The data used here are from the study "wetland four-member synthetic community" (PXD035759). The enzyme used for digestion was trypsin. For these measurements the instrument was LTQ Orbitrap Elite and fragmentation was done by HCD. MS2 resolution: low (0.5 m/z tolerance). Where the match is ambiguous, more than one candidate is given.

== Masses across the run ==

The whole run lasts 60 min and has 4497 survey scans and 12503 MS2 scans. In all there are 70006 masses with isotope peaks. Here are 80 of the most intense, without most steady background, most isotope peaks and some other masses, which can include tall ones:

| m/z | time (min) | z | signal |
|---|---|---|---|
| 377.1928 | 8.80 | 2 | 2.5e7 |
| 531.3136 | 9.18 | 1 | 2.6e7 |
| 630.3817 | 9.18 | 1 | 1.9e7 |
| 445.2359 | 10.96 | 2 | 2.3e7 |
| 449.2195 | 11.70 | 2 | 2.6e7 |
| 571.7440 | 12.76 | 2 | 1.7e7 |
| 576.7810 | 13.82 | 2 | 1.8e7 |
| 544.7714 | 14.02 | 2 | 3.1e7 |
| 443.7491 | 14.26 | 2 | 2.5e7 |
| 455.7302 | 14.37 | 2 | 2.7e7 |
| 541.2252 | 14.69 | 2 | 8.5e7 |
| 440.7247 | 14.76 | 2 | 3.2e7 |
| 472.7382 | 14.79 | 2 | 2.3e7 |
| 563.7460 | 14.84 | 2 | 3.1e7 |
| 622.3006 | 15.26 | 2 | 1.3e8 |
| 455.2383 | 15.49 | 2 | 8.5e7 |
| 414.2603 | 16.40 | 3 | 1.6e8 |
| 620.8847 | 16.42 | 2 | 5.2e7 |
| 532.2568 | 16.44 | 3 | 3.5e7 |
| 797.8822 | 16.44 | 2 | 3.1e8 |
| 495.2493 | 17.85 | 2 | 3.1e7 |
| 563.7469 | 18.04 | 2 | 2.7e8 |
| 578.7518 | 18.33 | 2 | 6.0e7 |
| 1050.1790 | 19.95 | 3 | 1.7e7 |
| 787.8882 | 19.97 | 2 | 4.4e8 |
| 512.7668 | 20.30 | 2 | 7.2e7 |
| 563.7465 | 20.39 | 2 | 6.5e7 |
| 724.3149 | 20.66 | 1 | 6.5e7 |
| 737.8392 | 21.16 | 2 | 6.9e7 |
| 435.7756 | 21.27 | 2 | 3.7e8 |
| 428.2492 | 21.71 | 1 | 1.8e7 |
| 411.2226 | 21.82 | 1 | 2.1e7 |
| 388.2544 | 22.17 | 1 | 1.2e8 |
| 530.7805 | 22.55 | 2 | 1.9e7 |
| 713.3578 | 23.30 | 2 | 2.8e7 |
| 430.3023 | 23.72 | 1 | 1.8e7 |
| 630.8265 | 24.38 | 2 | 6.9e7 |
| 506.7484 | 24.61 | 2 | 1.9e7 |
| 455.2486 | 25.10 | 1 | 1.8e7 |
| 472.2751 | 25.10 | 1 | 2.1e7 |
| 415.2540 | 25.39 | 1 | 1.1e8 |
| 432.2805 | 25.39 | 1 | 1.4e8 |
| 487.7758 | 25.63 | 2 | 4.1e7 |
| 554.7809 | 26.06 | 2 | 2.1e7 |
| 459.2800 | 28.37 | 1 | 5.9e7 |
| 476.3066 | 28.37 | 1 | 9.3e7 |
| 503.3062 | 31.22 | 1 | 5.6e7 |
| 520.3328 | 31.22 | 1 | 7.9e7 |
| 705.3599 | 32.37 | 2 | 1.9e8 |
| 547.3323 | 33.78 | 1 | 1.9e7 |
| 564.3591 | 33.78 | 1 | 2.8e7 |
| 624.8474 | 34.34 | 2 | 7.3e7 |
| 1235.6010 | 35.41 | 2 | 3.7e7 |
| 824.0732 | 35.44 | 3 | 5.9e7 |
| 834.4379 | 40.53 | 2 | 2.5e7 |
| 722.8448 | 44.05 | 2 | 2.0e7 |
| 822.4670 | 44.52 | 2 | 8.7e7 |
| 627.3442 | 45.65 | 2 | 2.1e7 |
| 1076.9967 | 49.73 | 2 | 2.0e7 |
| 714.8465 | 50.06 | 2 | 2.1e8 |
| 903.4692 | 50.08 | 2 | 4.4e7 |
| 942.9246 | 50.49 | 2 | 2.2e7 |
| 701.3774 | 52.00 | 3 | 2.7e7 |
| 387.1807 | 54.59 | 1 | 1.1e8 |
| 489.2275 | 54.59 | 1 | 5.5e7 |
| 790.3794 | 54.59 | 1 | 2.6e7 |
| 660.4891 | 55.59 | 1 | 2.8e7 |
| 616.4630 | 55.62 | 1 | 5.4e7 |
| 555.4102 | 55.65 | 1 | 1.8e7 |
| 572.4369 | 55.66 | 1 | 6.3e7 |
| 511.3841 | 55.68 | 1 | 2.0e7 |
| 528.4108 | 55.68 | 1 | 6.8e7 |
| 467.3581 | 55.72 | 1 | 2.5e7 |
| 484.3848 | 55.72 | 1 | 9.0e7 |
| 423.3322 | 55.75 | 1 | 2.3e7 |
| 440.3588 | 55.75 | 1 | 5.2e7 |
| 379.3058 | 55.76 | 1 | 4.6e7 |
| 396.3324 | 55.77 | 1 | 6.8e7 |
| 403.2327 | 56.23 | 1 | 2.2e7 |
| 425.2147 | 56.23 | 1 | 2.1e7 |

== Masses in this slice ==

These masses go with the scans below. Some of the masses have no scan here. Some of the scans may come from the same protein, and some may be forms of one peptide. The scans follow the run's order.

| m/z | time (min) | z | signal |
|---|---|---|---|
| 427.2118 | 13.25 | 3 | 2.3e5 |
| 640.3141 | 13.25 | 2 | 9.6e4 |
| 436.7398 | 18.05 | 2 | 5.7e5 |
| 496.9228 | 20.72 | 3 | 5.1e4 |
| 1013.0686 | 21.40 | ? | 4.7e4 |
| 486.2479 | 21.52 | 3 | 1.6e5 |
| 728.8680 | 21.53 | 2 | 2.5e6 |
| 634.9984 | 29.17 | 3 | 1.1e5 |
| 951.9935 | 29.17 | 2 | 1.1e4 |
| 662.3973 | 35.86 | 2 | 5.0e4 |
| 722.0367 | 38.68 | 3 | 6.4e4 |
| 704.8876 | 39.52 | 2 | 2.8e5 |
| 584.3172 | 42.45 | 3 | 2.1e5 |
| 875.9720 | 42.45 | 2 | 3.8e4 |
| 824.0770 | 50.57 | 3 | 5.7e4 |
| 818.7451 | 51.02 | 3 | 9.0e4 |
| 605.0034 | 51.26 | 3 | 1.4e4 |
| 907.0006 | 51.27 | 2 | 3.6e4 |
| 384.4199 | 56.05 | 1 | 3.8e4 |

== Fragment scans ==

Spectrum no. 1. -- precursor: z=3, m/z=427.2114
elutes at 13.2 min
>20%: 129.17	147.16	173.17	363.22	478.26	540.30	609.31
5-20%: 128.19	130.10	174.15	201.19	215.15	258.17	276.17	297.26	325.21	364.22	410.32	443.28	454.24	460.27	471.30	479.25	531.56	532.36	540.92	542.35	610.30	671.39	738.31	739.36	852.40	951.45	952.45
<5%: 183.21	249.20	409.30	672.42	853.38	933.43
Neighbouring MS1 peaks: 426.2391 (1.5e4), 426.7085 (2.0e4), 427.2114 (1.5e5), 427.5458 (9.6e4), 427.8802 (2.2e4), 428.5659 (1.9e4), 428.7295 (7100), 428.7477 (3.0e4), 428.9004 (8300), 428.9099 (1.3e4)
Peak annotations: y1 +K = 147.16, y2 +E = 276.17, y3 +S = 363.22, y4 +D = 478.26, y5 +M = 609.31, y6 +E = 738.31, y7 +N = 852.40, y8 +V = 951.45, y9^2 +K = 540.30, b2 +SI = 201.19, b5 +KVN = 542.35, b6 +E = 671.39, y1-H2O = 129.17, y2-H2O = 258.17, y4-H2O = 460.27, y8-H2O = 933.43, b2-H2O = 183.21, b4-H2O = 410.32, a2 = 173.17, y3 M+1 = 364.22, y4 M+1 = 479.25, b6 M+1 = 672.42, y7 M+1 = 853.38, y8 M+1 = 952.45
Likeliest peptide: SIKVNEMDSEK - very strong, 99%
From: DUF4340 domain-containing protein (Ccel_0298, B8I5A5)

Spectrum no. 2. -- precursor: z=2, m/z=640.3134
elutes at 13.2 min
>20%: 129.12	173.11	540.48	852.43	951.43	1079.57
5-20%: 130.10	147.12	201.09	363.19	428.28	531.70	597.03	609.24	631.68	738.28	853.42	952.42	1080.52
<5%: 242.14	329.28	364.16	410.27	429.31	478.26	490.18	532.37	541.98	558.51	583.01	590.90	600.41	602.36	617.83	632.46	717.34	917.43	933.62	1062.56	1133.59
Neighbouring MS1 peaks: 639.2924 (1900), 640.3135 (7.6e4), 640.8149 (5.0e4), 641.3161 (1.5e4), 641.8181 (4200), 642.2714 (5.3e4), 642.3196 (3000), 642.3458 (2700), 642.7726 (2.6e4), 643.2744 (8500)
The same neutral mass as scan 1, in a different charge state and at about the same time. The peaks in common include that scan's y1, y3, y4, y5, y6, y7, y8 and y9^2.
Peak annotations: y1 +K = 147.12, y3 +SE = 363.19, y4 +D = 478.26, y5 +M = 609.24, y6 +E = 738.28, y7 +N = 852.43, y8 +V = 951.43, y9 +K = 1079.57, y9^2 = 540.48, y10^2 +I = 597.03, b2 +SI = 201.09, b3 +K = 329.28, b4 +V = 428.28, b8 = 917.43, b10 +SE = 1133.59, y1-H2O = 129.12, y9-NH3 = 1062.56, b4-H2O = 410.27, a2 = 173.11, y9-H2O^2 or y9-NH3^2 = 531.70, y3 M+1 = 364.16, b4 M+1 = 429.31, y7 M+1 = 853.42, y8 M+1 = 952.42, y9 M+1 = 1080.52
Likeliest peptide: SIKVNEMDSEK - very strong, 99%
From: DUF4340 domain-containing protein (Ccel_0298, B8I5A5)

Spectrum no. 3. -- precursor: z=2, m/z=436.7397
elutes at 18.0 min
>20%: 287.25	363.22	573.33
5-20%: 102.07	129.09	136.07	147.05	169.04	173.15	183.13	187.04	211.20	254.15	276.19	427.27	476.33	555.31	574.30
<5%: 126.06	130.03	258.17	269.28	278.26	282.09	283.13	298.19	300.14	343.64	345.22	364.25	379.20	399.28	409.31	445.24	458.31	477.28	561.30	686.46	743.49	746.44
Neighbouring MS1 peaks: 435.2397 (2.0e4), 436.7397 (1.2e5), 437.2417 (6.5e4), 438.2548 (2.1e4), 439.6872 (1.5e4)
Peak annotations: y1 +K = 147.05, y2 +E = 276.19, y3 +S = 363.22, y4 +L = 476.33, y5 +P = 573.33, y5^2 = 287.25, y6 +L = 686.46, y7 +G = 743.49, b2 +EG = 187.04, b3 +L = 300.14, y1-H2O = 129.09, y2-H2O = 258.17, y3-H2O = 345.22, y4-H2O = 458.31, y5-H2O = 555.31, b2-H2O = 169.04, b3-H2O = 282.09, b4-H2O = 379.20, a1 = 102.07, y3 M+1 = 364.25, y4 M+1 = 477.28, y5 M+1 = 574.30
Likeliest peptide: EGLPLSEK - very strong, 99%
From: Filamentation induced by cAMP protein Fic (Ccel_2696, B8I7D9)

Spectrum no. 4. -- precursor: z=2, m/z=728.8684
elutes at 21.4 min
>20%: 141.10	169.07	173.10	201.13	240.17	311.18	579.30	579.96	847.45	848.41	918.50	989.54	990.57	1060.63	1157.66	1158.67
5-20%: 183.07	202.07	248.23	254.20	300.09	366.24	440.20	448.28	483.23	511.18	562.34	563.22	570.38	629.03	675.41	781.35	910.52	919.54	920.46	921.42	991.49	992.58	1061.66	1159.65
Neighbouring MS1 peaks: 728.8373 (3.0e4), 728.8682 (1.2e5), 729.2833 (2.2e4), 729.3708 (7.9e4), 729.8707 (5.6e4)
Peak annotations: y2 +TK = 248.23, y4 +AE = 448.28, y5 +N = 562.34, y6 +I = 675.41, y8 +GD = 847.45, y9 +A = 918.50, y10 +A = 989.54, y11 +A = 1060.63, y12 +P = 1157.66, y12^2 = 579.30, y13^2 +V = 629.03, b2 +EA = 201.13, b3 +V = 300.09, y12-H2O^2 = 570.38, b2-H2O = 183.07, a2 = 173.10, a5 = 440.20, y8 M+1 = 848.41, y9 M+1 = 919.54, y10 M+1 = 990.57, y11 M+1 = 1061.66, y12 M+1 = 1158.67
Likeliest peptide: EAVPAAAGDINAETK - very strong, 99%
From: inorganic diphosphatase (ppaC, F4BW56, Methanothrix soehngenii)

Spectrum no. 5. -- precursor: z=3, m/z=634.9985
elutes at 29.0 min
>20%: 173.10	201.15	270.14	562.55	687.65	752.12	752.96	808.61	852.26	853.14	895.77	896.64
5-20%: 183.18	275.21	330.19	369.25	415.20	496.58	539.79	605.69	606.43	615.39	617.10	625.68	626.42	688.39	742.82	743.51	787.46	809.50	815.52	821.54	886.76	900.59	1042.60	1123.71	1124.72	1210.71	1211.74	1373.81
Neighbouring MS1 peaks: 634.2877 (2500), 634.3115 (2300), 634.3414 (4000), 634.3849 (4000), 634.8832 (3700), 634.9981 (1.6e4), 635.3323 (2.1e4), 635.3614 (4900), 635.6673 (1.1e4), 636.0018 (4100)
Peak annotations: y2 +KK = 275.21, y7 = 821.54, y10 +SSQ = 1123.71, y10^2 = 562.55, y11 +S = 1210.71, y11^2 = 605.69, y12 +Y = 1373.81, y12^2 = 687.65, y13^2 +E = 752.12, y14^2 +I = 808.61, y15^2 +S = 852.26, y16^2 +S = 895.77, b2 +IS = 201.15, b2-H2O = 183.18, b3-H2O = 270.14, a2 = 173.10, y10 M+1 = 1124.72, y11 M+1 = 1211.74
Likeliest peptide: ISSIEYSSSQGQFTLKK - very strong, 99%
From: DUF4340 domain-containing protein (Ccel_0298, B8I5A5)

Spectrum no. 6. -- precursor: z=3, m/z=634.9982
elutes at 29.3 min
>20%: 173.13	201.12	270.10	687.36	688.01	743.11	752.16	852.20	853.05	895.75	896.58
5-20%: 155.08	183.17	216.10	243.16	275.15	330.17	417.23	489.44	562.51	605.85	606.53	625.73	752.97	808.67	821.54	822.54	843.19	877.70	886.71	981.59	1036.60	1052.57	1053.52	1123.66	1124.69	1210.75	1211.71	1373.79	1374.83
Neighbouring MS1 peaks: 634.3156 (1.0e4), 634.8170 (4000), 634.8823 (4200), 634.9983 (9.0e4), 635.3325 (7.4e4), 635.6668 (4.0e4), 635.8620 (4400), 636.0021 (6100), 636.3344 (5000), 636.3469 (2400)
Same precursor as scan 5 and at about the same time. The peaks in common include scan 5's y11, y11^2, y12, y12^2, y13^2, y14^2, y15^2 and y16^2.
Peak annotations: y2 +KK = 275.15, y4 +TL = 489.44, y7 +GQF = 821.54, y9 +SQ = 1036.60, y10 +S = 1123.66, y10^2 = 562.51, y11 +S = 1210.75, y11^2 = 605.85, y12 +Y = 1373.79, y12^2 = 687.36, y13^2 +E = 752.16, y14^2 +I = 808.67, y15^2 +S = 852.20, y16^2 +S = 895.75, b2 +IS = 201.12, y13-H2O^2 = 743.11, y15-H2O^2 = 843.19, y16-H2O^2 = 886.71, b2-H2O = 183.17, b3-H2O = 270.10, a2 = 173.13, y7 M+1 = 822.54, y10 M+1 = 1124.69, y11 M+1 = 1211.71, y12 M+1 = 1374.83
Likeliest peptide: ISSIEYSSSQGQFTLKK - very strong, 99%
From: DUF4340 domain-containing protein (Ccel_0298, B8I5A5)

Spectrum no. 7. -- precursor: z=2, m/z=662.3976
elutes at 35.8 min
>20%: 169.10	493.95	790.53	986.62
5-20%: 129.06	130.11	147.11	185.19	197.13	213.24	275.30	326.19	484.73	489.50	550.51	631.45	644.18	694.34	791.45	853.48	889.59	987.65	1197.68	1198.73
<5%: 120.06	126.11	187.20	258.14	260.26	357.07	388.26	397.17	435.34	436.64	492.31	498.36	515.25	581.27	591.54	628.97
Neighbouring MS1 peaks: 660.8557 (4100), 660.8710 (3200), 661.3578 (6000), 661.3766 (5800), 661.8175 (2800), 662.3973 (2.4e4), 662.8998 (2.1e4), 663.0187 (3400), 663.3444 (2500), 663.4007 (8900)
Peak annotations: y1 +K = 147.11, y2 +K = 275.30, y3 +I = 388.26, y4 +T = 489.50, y7 +EAT = 790.53, y8 +V = 889.59, y9 +P = 986.62, y9^2 = 493.95, y10^2 +L = 550.51, b4 = 435.34, y1-H2O = 129.06, y2-NH3 = 258.14, a2 = 197.13, y7 M+1 = 791.45, y9 M+1 = 987.65
Likeliest peptide: [-17.0265]-QILPVEATTIKK - very strong, 99%
From: DUF4340 domain-containing protein (Ccel_0298, B8I5A5)

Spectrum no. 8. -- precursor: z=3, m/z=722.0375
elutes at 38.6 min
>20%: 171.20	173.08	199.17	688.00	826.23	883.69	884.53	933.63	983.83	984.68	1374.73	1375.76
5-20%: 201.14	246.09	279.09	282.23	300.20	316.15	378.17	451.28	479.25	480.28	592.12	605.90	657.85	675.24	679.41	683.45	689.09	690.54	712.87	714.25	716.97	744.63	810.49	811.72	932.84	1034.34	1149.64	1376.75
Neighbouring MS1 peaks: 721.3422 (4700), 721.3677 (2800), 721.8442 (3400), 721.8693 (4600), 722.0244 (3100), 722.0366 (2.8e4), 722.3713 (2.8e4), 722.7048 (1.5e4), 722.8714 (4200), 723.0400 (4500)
Peak annotations: y2 +VK = 246.09, y8 = 1034.34, y9 +D = 1149.64, y11 +PK = 1374.73, y11^2 = 688.00, y12^2 +I = 744.63, y13^2 +Y = 826.23, y14^2 +D = 883.69, y15^2 +V = 932.84, y16^2 +T = 983.83, b2 +VV = 199.17, b3 +T = 300.20, b3-H2O = 282.23, a2 = 171.20, y11 M+1 = 1375.76
Likeliest peptide: VVTVDYIPKDNNYYYAVK - very strong, 99%
From: DUF4340 domain-containing protein (Ccel_0298, B8I5A5)

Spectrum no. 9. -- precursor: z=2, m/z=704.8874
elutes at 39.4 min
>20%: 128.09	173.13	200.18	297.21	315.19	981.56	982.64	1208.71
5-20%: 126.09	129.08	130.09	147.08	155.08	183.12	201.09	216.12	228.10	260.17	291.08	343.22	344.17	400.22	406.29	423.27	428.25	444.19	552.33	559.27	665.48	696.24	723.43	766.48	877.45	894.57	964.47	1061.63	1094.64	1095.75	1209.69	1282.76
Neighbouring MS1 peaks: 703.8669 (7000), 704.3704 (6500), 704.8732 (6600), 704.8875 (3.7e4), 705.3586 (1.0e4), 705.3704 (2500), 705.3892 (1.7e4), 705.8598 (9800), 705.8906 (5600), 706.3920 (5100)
Peak annotations: y1 +K = 147.08, y2 +L = 260.17, y3 +Y = 423.27, y4 +E = 552.33, y5 +I = 665.48, y6 +T = 766.48, y7 +Q = 894.57, y8 +S = 981.56, y9 +I = 1094.64, y10 +N = 1208.71, b3 +VTN = 315.19, b4 +I = 428.25, y3-NH3 = 406.29, y7-NH3 = 877.45, y8-NH3 = 964.47, b2-H2O = 183.12, b3-H2O = 297.21, a2 = 173.13, a4 = 400.22, p-H2O^2 = 696.24, y8 M+1 = 982.64, y9 M+1 = 1095.75, y10 M+1 = 1209.69
Likeliest peptide: VTNISQTIEYLK - very strong, 99%
From: RNA methyltransferase, TrmH family, group 3 (Ccel_3320, B8I153)

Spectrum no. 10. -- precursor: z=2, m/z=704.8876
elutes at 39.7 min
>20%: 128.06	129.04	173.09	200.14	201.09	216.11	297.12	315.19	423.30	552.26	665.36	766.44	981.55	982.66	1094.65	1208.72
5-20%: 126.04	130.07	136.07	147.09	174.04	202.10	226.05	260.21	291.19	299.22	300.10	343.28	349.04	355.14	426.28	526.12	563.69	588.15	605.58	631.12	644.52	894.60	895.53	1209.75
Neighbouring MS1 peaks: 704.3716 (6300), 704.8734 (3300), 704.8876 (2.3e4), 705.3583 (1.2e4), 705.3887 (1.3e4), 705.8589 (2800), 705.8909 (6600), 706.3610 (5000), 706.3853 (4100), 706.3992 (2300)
The same precursor as scan 9 and at about the same time. Recurring here: scan 9's y3, y4, y5, y6, y7, y8, y9 and y10.
Peak annotations: y1 +K = 147.09, y2 +L = 260.21, y3 +Y = 423.30, y4 +E = 552.26, y5 +I = 665.36, y6 +T = 766.44, y7 +Q = 894.60, y8 +S = 981.55, y9 +I = 1094.65, y10 +N = 1208.72, b3 +VTN = 315.19, b3-H2O = 297.12, a2 = 173.09, immonium Y = 136.07, y8 M+1 = 982.66, y10 M+1 = 1209.75
Likeliest peptide: VTNISQTIEYLK - very strong, 99%
From: RNA methyltransferase, TrmH family, group 3 (Ccel_3320, B8I153)

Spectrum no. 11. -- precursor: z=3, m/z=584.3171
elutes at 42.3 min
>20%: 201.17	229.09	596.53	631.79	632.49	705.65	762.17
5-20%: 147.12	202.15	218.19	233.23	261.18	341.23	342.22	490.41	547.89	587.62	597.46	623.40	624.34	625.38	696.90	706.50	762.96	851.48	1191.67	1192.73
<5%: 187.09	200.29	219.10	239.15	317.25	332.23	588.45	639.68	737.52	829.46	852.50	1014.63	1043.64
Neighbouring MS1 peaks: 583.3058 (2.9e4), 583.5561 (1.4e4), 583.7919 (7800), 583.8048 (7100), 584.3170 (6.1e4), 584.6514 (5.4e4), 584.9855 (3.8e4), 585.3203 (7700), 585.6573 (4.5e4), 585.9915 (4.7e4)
Peak annotations: y1 +K = 147.12, y2 +A = 218.19, y3 +V = 317.25, y6 +GSY = 624.34, y7 +L = 737.52, y8 +N = 851.48, y9^2 +K = 490.41, y10^2 +D = 547.89, y11 +P = 1191.67, y11^2 = 596.53, y12^2 +A = 631.79, y13^2 +F = 705.65, y14^2 +I = 762.17, b2 +DI = 229.09, b3 +I = 342.22, b9 = 1014.63, a2 = 201.17, y6 M+1 = 625.38, y8 M+1 = 852.50, y11 M+1 = 1192.73
Likeliest peptide: DIIFAPDKNLGSYVAK - very strong, 99%
From: Quinolinate synthase (nadA, B8I2A5)

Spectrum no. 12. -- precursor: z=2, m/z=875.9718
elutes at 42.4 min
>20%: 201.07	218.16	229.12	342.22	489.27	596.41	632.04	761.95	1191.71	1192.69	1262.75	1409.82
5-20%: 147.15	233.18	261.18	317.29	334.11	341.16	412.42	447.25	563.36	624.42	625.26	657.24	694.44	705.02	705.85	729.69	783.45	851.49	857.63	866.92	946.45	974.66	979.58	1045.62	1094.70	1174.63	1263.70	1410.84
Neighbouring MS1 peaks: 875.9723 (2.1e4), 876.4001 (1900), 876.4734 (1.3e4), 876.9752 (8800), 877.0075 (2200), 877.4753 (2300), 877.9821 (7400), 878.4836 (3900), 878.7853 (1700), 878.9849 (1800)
Same neutral mass as scan 11, in a different charge state and at about the same time. Recurring here: that scan's y2, y3, y6, y8, y11, y11^2, y12^2 and y14^2.
Peak annotations: y1 +K = 147.15, y2 +A = 218.16, y3 +V = 317.29, y6 +GSY = 624.42, y8 +NL = 851.49, y9 +K = 979.58, y10 +D = 1094.70, y11 +P = 1191.71, y11^2 = 596.41, y12 +A = 1262.75, y12^2 = 632.04, y13 +F = 1409.82, y14^2 +I = 761.95, b2 +DI = 229.12, b3 +I = 342.22, b4 +F = 489.27, b6 +AP = 657.24, y11-NH3 = 1174.63, a2 = 201.07, p-H2O^2 = 866.92, y11 M+1 = 1192.69, y12 M+1 = 1263.70, y13 M+1 = 1410.84
Likeliest peptide: DIIFAPDKNLGSYVAK - very strong, 99%
From: Quinolinate synthase (nadA, B8I2A5)

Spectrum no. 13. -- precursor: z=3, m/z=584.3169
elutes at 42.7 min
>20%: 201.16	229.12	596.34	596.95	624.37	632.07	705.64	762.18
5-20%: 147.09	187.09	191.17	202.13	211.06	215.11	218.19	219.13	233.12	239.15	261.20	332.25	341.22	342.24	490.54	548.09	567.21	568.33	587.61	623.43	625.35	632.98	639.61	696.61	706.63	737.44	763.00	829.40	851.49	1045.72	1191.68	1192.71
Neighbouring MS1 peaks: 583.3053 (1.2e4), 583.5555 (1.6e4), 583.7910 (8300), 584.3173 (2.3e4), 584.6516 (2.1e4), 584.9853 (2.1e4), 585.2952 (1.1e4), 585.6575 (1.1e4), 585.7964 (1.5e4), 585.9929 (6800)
Same neutral mass as scan 12, at another charge and at about the same time. Shared peaks include that scan's y1, y2, y6, y8, y11, y11^2, y12^2 and y14^2.
Peak annotations: y1 +K = 147.09, y2 +A = 218.19, y5 +SYV = 567.21, y6 +G = 624.37, y7 +L = 737.44, y8 +N = 851.49, y9^2 +K = 490.54, y10^2 +D = 548.09, y11 +P = 1191.68, y11^2 = 596.34, y12^2 +A = 632.07, y13^2 +F = 705.64, y14^2 +I = 762.18, b2 +DI = 229.12, b3 +I = 342.24, y11-H2O^2 = 587.61, y13-H2O^2 = 696.61, b2-H2O = 211.06, a2 = 201.16, y6 M+1 = 625.35, y11 M+1 = 1192.71
Likeliest peptide: DIIFAPDKNLGSYVAK - very strong, 99%
From: Quinolinate synthase (nadA, B8I2A5)

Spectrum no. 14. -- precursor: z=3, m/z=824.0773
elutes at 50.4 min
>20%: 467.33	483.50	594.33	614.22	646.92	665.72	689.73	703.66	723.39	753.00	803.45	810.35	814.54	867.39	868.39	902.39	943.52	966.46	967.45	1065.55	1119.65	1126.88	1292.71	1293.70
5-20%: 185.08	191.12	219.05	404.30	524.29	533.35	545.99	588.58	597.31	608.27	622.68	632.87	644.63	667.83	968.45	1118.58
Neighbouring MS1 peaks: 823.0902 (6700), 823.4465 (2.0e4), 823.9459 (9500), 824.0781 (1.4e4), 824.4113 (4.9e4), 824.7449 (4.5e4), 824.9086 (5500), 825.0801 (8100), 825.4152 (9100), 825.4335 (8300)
Peak annotations: y6 = 594.33, y7 +E = 723.39, y8 +S = 810.35, y9 +G = 867.39, y10 +V = 966.46, y11 +V = 1065.55, y11^2 = 533.35, y22^2 = 1126.88, b2 +AF = 219.05, b12 = 1292.71, b12^2 = 646.92, b13^2 +L = 703.66, b14^2 +V = 753.00, a2 = 191.12, y9 M+1 = 868.39, b12 M+1 = 1293.70
Likeliest peptide: AFYESDLKGPIALVVGSEGEGM[+15.9949]GK - strong, 90%
From: RNA methyltransferase, TrmH family, group 3 (Ccel_3320, B8I153)

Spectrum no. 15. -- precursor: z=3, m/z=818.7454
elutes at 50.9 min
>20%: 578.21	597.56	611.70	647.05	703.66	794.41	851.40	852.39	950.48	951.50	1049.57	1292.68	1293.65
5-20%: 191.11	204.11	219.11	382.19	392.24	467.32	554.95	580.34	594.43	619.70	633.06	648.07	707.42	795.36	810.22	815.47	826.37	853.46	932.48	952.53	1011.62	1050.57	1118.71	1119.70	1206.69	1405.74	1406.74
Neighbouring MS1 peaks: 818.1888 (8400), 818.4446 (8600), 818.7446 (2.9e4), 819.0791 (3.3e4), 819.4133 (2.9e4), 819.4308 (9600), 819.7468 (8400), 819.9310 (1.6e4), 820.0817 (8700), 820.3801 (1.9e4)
Relative to scan 14, the neutral mass is about 16.00 Da lighter. Shared peaks include that scan's b2, b12, b12^2 and b13^2. Moved by the same mass: that scan's y6 to 578.21, y7 to 707.42, y8 to 794.41, y9 to 851.40, y10 to 950.48.
Peak annotations: y2 +GK = 204.11, y4 +GM = 392.24, y6 +GE = 578.21, y7 +E = 707.42, y8 +S = 794.41, y9 +G = 851.40, y10 +V = 950.48, y11 +V = 1049.57, y19^3 = 619.70, y22^2 +YES = 1118.71, b2 +AF = 219.11, b3 +Y = 382.19, b7 = 826.37, b9 +KG = 1011.62, b10^2 +P = 554.95, b12 +IA = 1292.68, b12^2 = 647.05, b13 +L = 1405.74, b13^2 = 703.66, y10-H2O = 932.48, b5-H2O = 580.34, a2 = 191.11, y8 M+1 = 795.36, y9 M+1 = 852.39, y10 M+1 = 951.50, y11 M+1 = 1050.57, b12 M+1 = 1293.65, b13 M+1 = 1406.74
Likeliest peptide: AFYESDLKGPIALVVGSEGEGMGK - very strong, 99%
From: RNA methyltransferase, TrmH family, group 3 (Ccel_3320, B8I153)

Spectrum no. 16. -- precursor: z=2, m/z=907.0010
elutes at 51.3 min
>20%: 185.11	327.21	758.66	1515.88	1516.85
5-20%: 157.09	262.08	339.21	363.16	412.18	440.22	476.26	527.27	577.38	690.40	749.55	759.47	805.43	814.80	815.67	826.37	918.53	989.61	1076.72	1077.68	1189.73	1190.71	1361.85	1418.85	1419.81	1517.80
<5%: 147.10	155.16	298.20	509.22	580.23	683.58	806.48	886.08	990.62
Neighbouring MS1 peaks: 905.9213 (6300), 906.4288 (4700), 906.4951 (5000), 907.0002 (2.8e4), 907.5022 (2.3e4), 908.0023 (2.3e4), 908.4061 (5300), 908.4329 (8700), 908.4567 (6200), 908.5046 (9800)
Peak annotations: y1 +K = 147.10, y2 +D = 262.08, y3 +T = 363.16, y4 +L = 476.26, y5 +T = 577.38, y6 +L = 690.40, y7 +D = 805.43, y8 +L = 918.53, y9 +A = 989.61, y10 +S = 1076.72, y11 +L = 1189.73, y13 +GD = 1361.85, y14 +G = 1418.85, y15 +P = 1515.88, y15^2 = 758.66, b2 +AL = 185.11, b3 +I = 298.20, b6 +PGG = 509.22, y15-H2O^2 = 749.55, a2 = 157.09, y10 M+1 = 1077.68, y14 M+1 = 1419.81, y15 M+1 = 1516.85
Likeliest peptide: ALIPGGDLSALDLTLTDK - very strong, 99%
From: Heat shock protein, Hsp20 family (DVU_0657, Q72EC1, Nitratidesulfovibrio vulgaris)

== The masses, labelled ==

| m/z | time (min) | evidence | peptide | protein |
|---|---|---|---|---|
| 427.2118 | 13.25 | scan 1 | SIKVNEMDSEK | DUF4340 domain-containing protein (B8I5A5) |
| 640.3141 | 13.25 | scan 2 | SIKVNEMDSEK | DUF4340 domain-containing protein (B8I5A5) |
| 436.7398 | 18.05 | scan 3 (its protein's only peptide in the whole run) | EGLPLSEK | Filamentation induced by cAMP protein Fic (B8I7D9) (rests on one peptide) |
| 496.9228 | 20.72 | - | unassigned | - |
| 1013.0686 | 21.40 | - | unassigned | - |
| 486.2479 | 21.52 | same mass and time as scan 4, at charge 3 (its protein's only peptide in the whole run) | EAVPAAAGDINAETK | ppaC (rests on one peptide) |
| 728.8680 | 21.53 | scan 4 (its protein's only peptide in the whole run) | EAVPAAAGDINAETK | ppaC (rests on one peptide) |
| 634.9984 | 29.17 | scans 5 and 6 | ISSIEYSSSQGQFTLKK | DUF4340 domain-containing protein (B8I5A5) |
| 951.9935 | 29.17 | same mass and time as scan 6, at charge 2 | ISSIEYSSSQGQFTLKK | DUF4340 domain-containing protein (B8I5A5) |
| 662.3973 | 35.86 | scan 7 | [-17.0265]-QILPVEATTIKK | DUF4340 domain-containing protein (B8I5A5) |
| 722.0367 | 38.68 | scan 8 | VVTVDYIPKDNNYYYAVK | DUF4340 domain-containing protein (B8I5A5) |
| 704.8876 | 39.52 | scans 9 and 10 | VTNISQTIEYLK | RNA methyltransferase, TrmH family, group 3 (B8I153) |
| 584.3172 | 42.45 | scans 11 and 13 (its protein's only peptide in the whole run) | DIIFAPDKNLGSYVAK | nadA (rests on one peptide) |
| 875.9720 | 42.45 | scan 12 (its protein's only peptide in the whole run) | DIIFAPDKNLGSYVAK | nadA (rests on one peptide) |
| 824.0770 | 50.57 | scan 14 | AFYESDLKGPIALVVGSEGEGM[+15.9949]GK | RNA methyltransferase, TrmH family, group 3 (B8I153) |
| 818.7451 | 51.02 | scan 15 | AFYESDLKGPIALVVGSEGEGMGK | RNA methyltransferase, TrmH family, group 3 (B8I153) |
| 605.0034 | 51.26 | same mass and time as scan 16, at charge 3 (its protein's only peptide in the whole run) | ALIPGGDLSALDLTLTDK | Heat shock protein, Hsp20 family (Q72EC1) (rests on one peptide) |
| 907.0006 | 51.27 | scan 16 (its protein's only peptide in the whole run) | ALIPGGDLSALDLTLTDK | Heat shock protein, Hsp20 family (Q72EC1) (rests on one peptide) |
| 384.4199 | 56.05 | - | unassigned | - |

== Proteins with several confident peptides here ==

- Scans 1, 2, 5, 6, 7 and 8: 4 peptides of DUF4340 domain-containing protein (Ccel_0298, B8I5A5). These scans cover residues 44-71, 181-192 and 420-437 of its 472 residues.
- Scans 9, 10, 14 and 15: 2 peptides of RNA methyltransferase, TrmH family, group 3 (Ccel_3320, B8I153). These scans cover residues 225-236 and 252-275 of its 315 residues.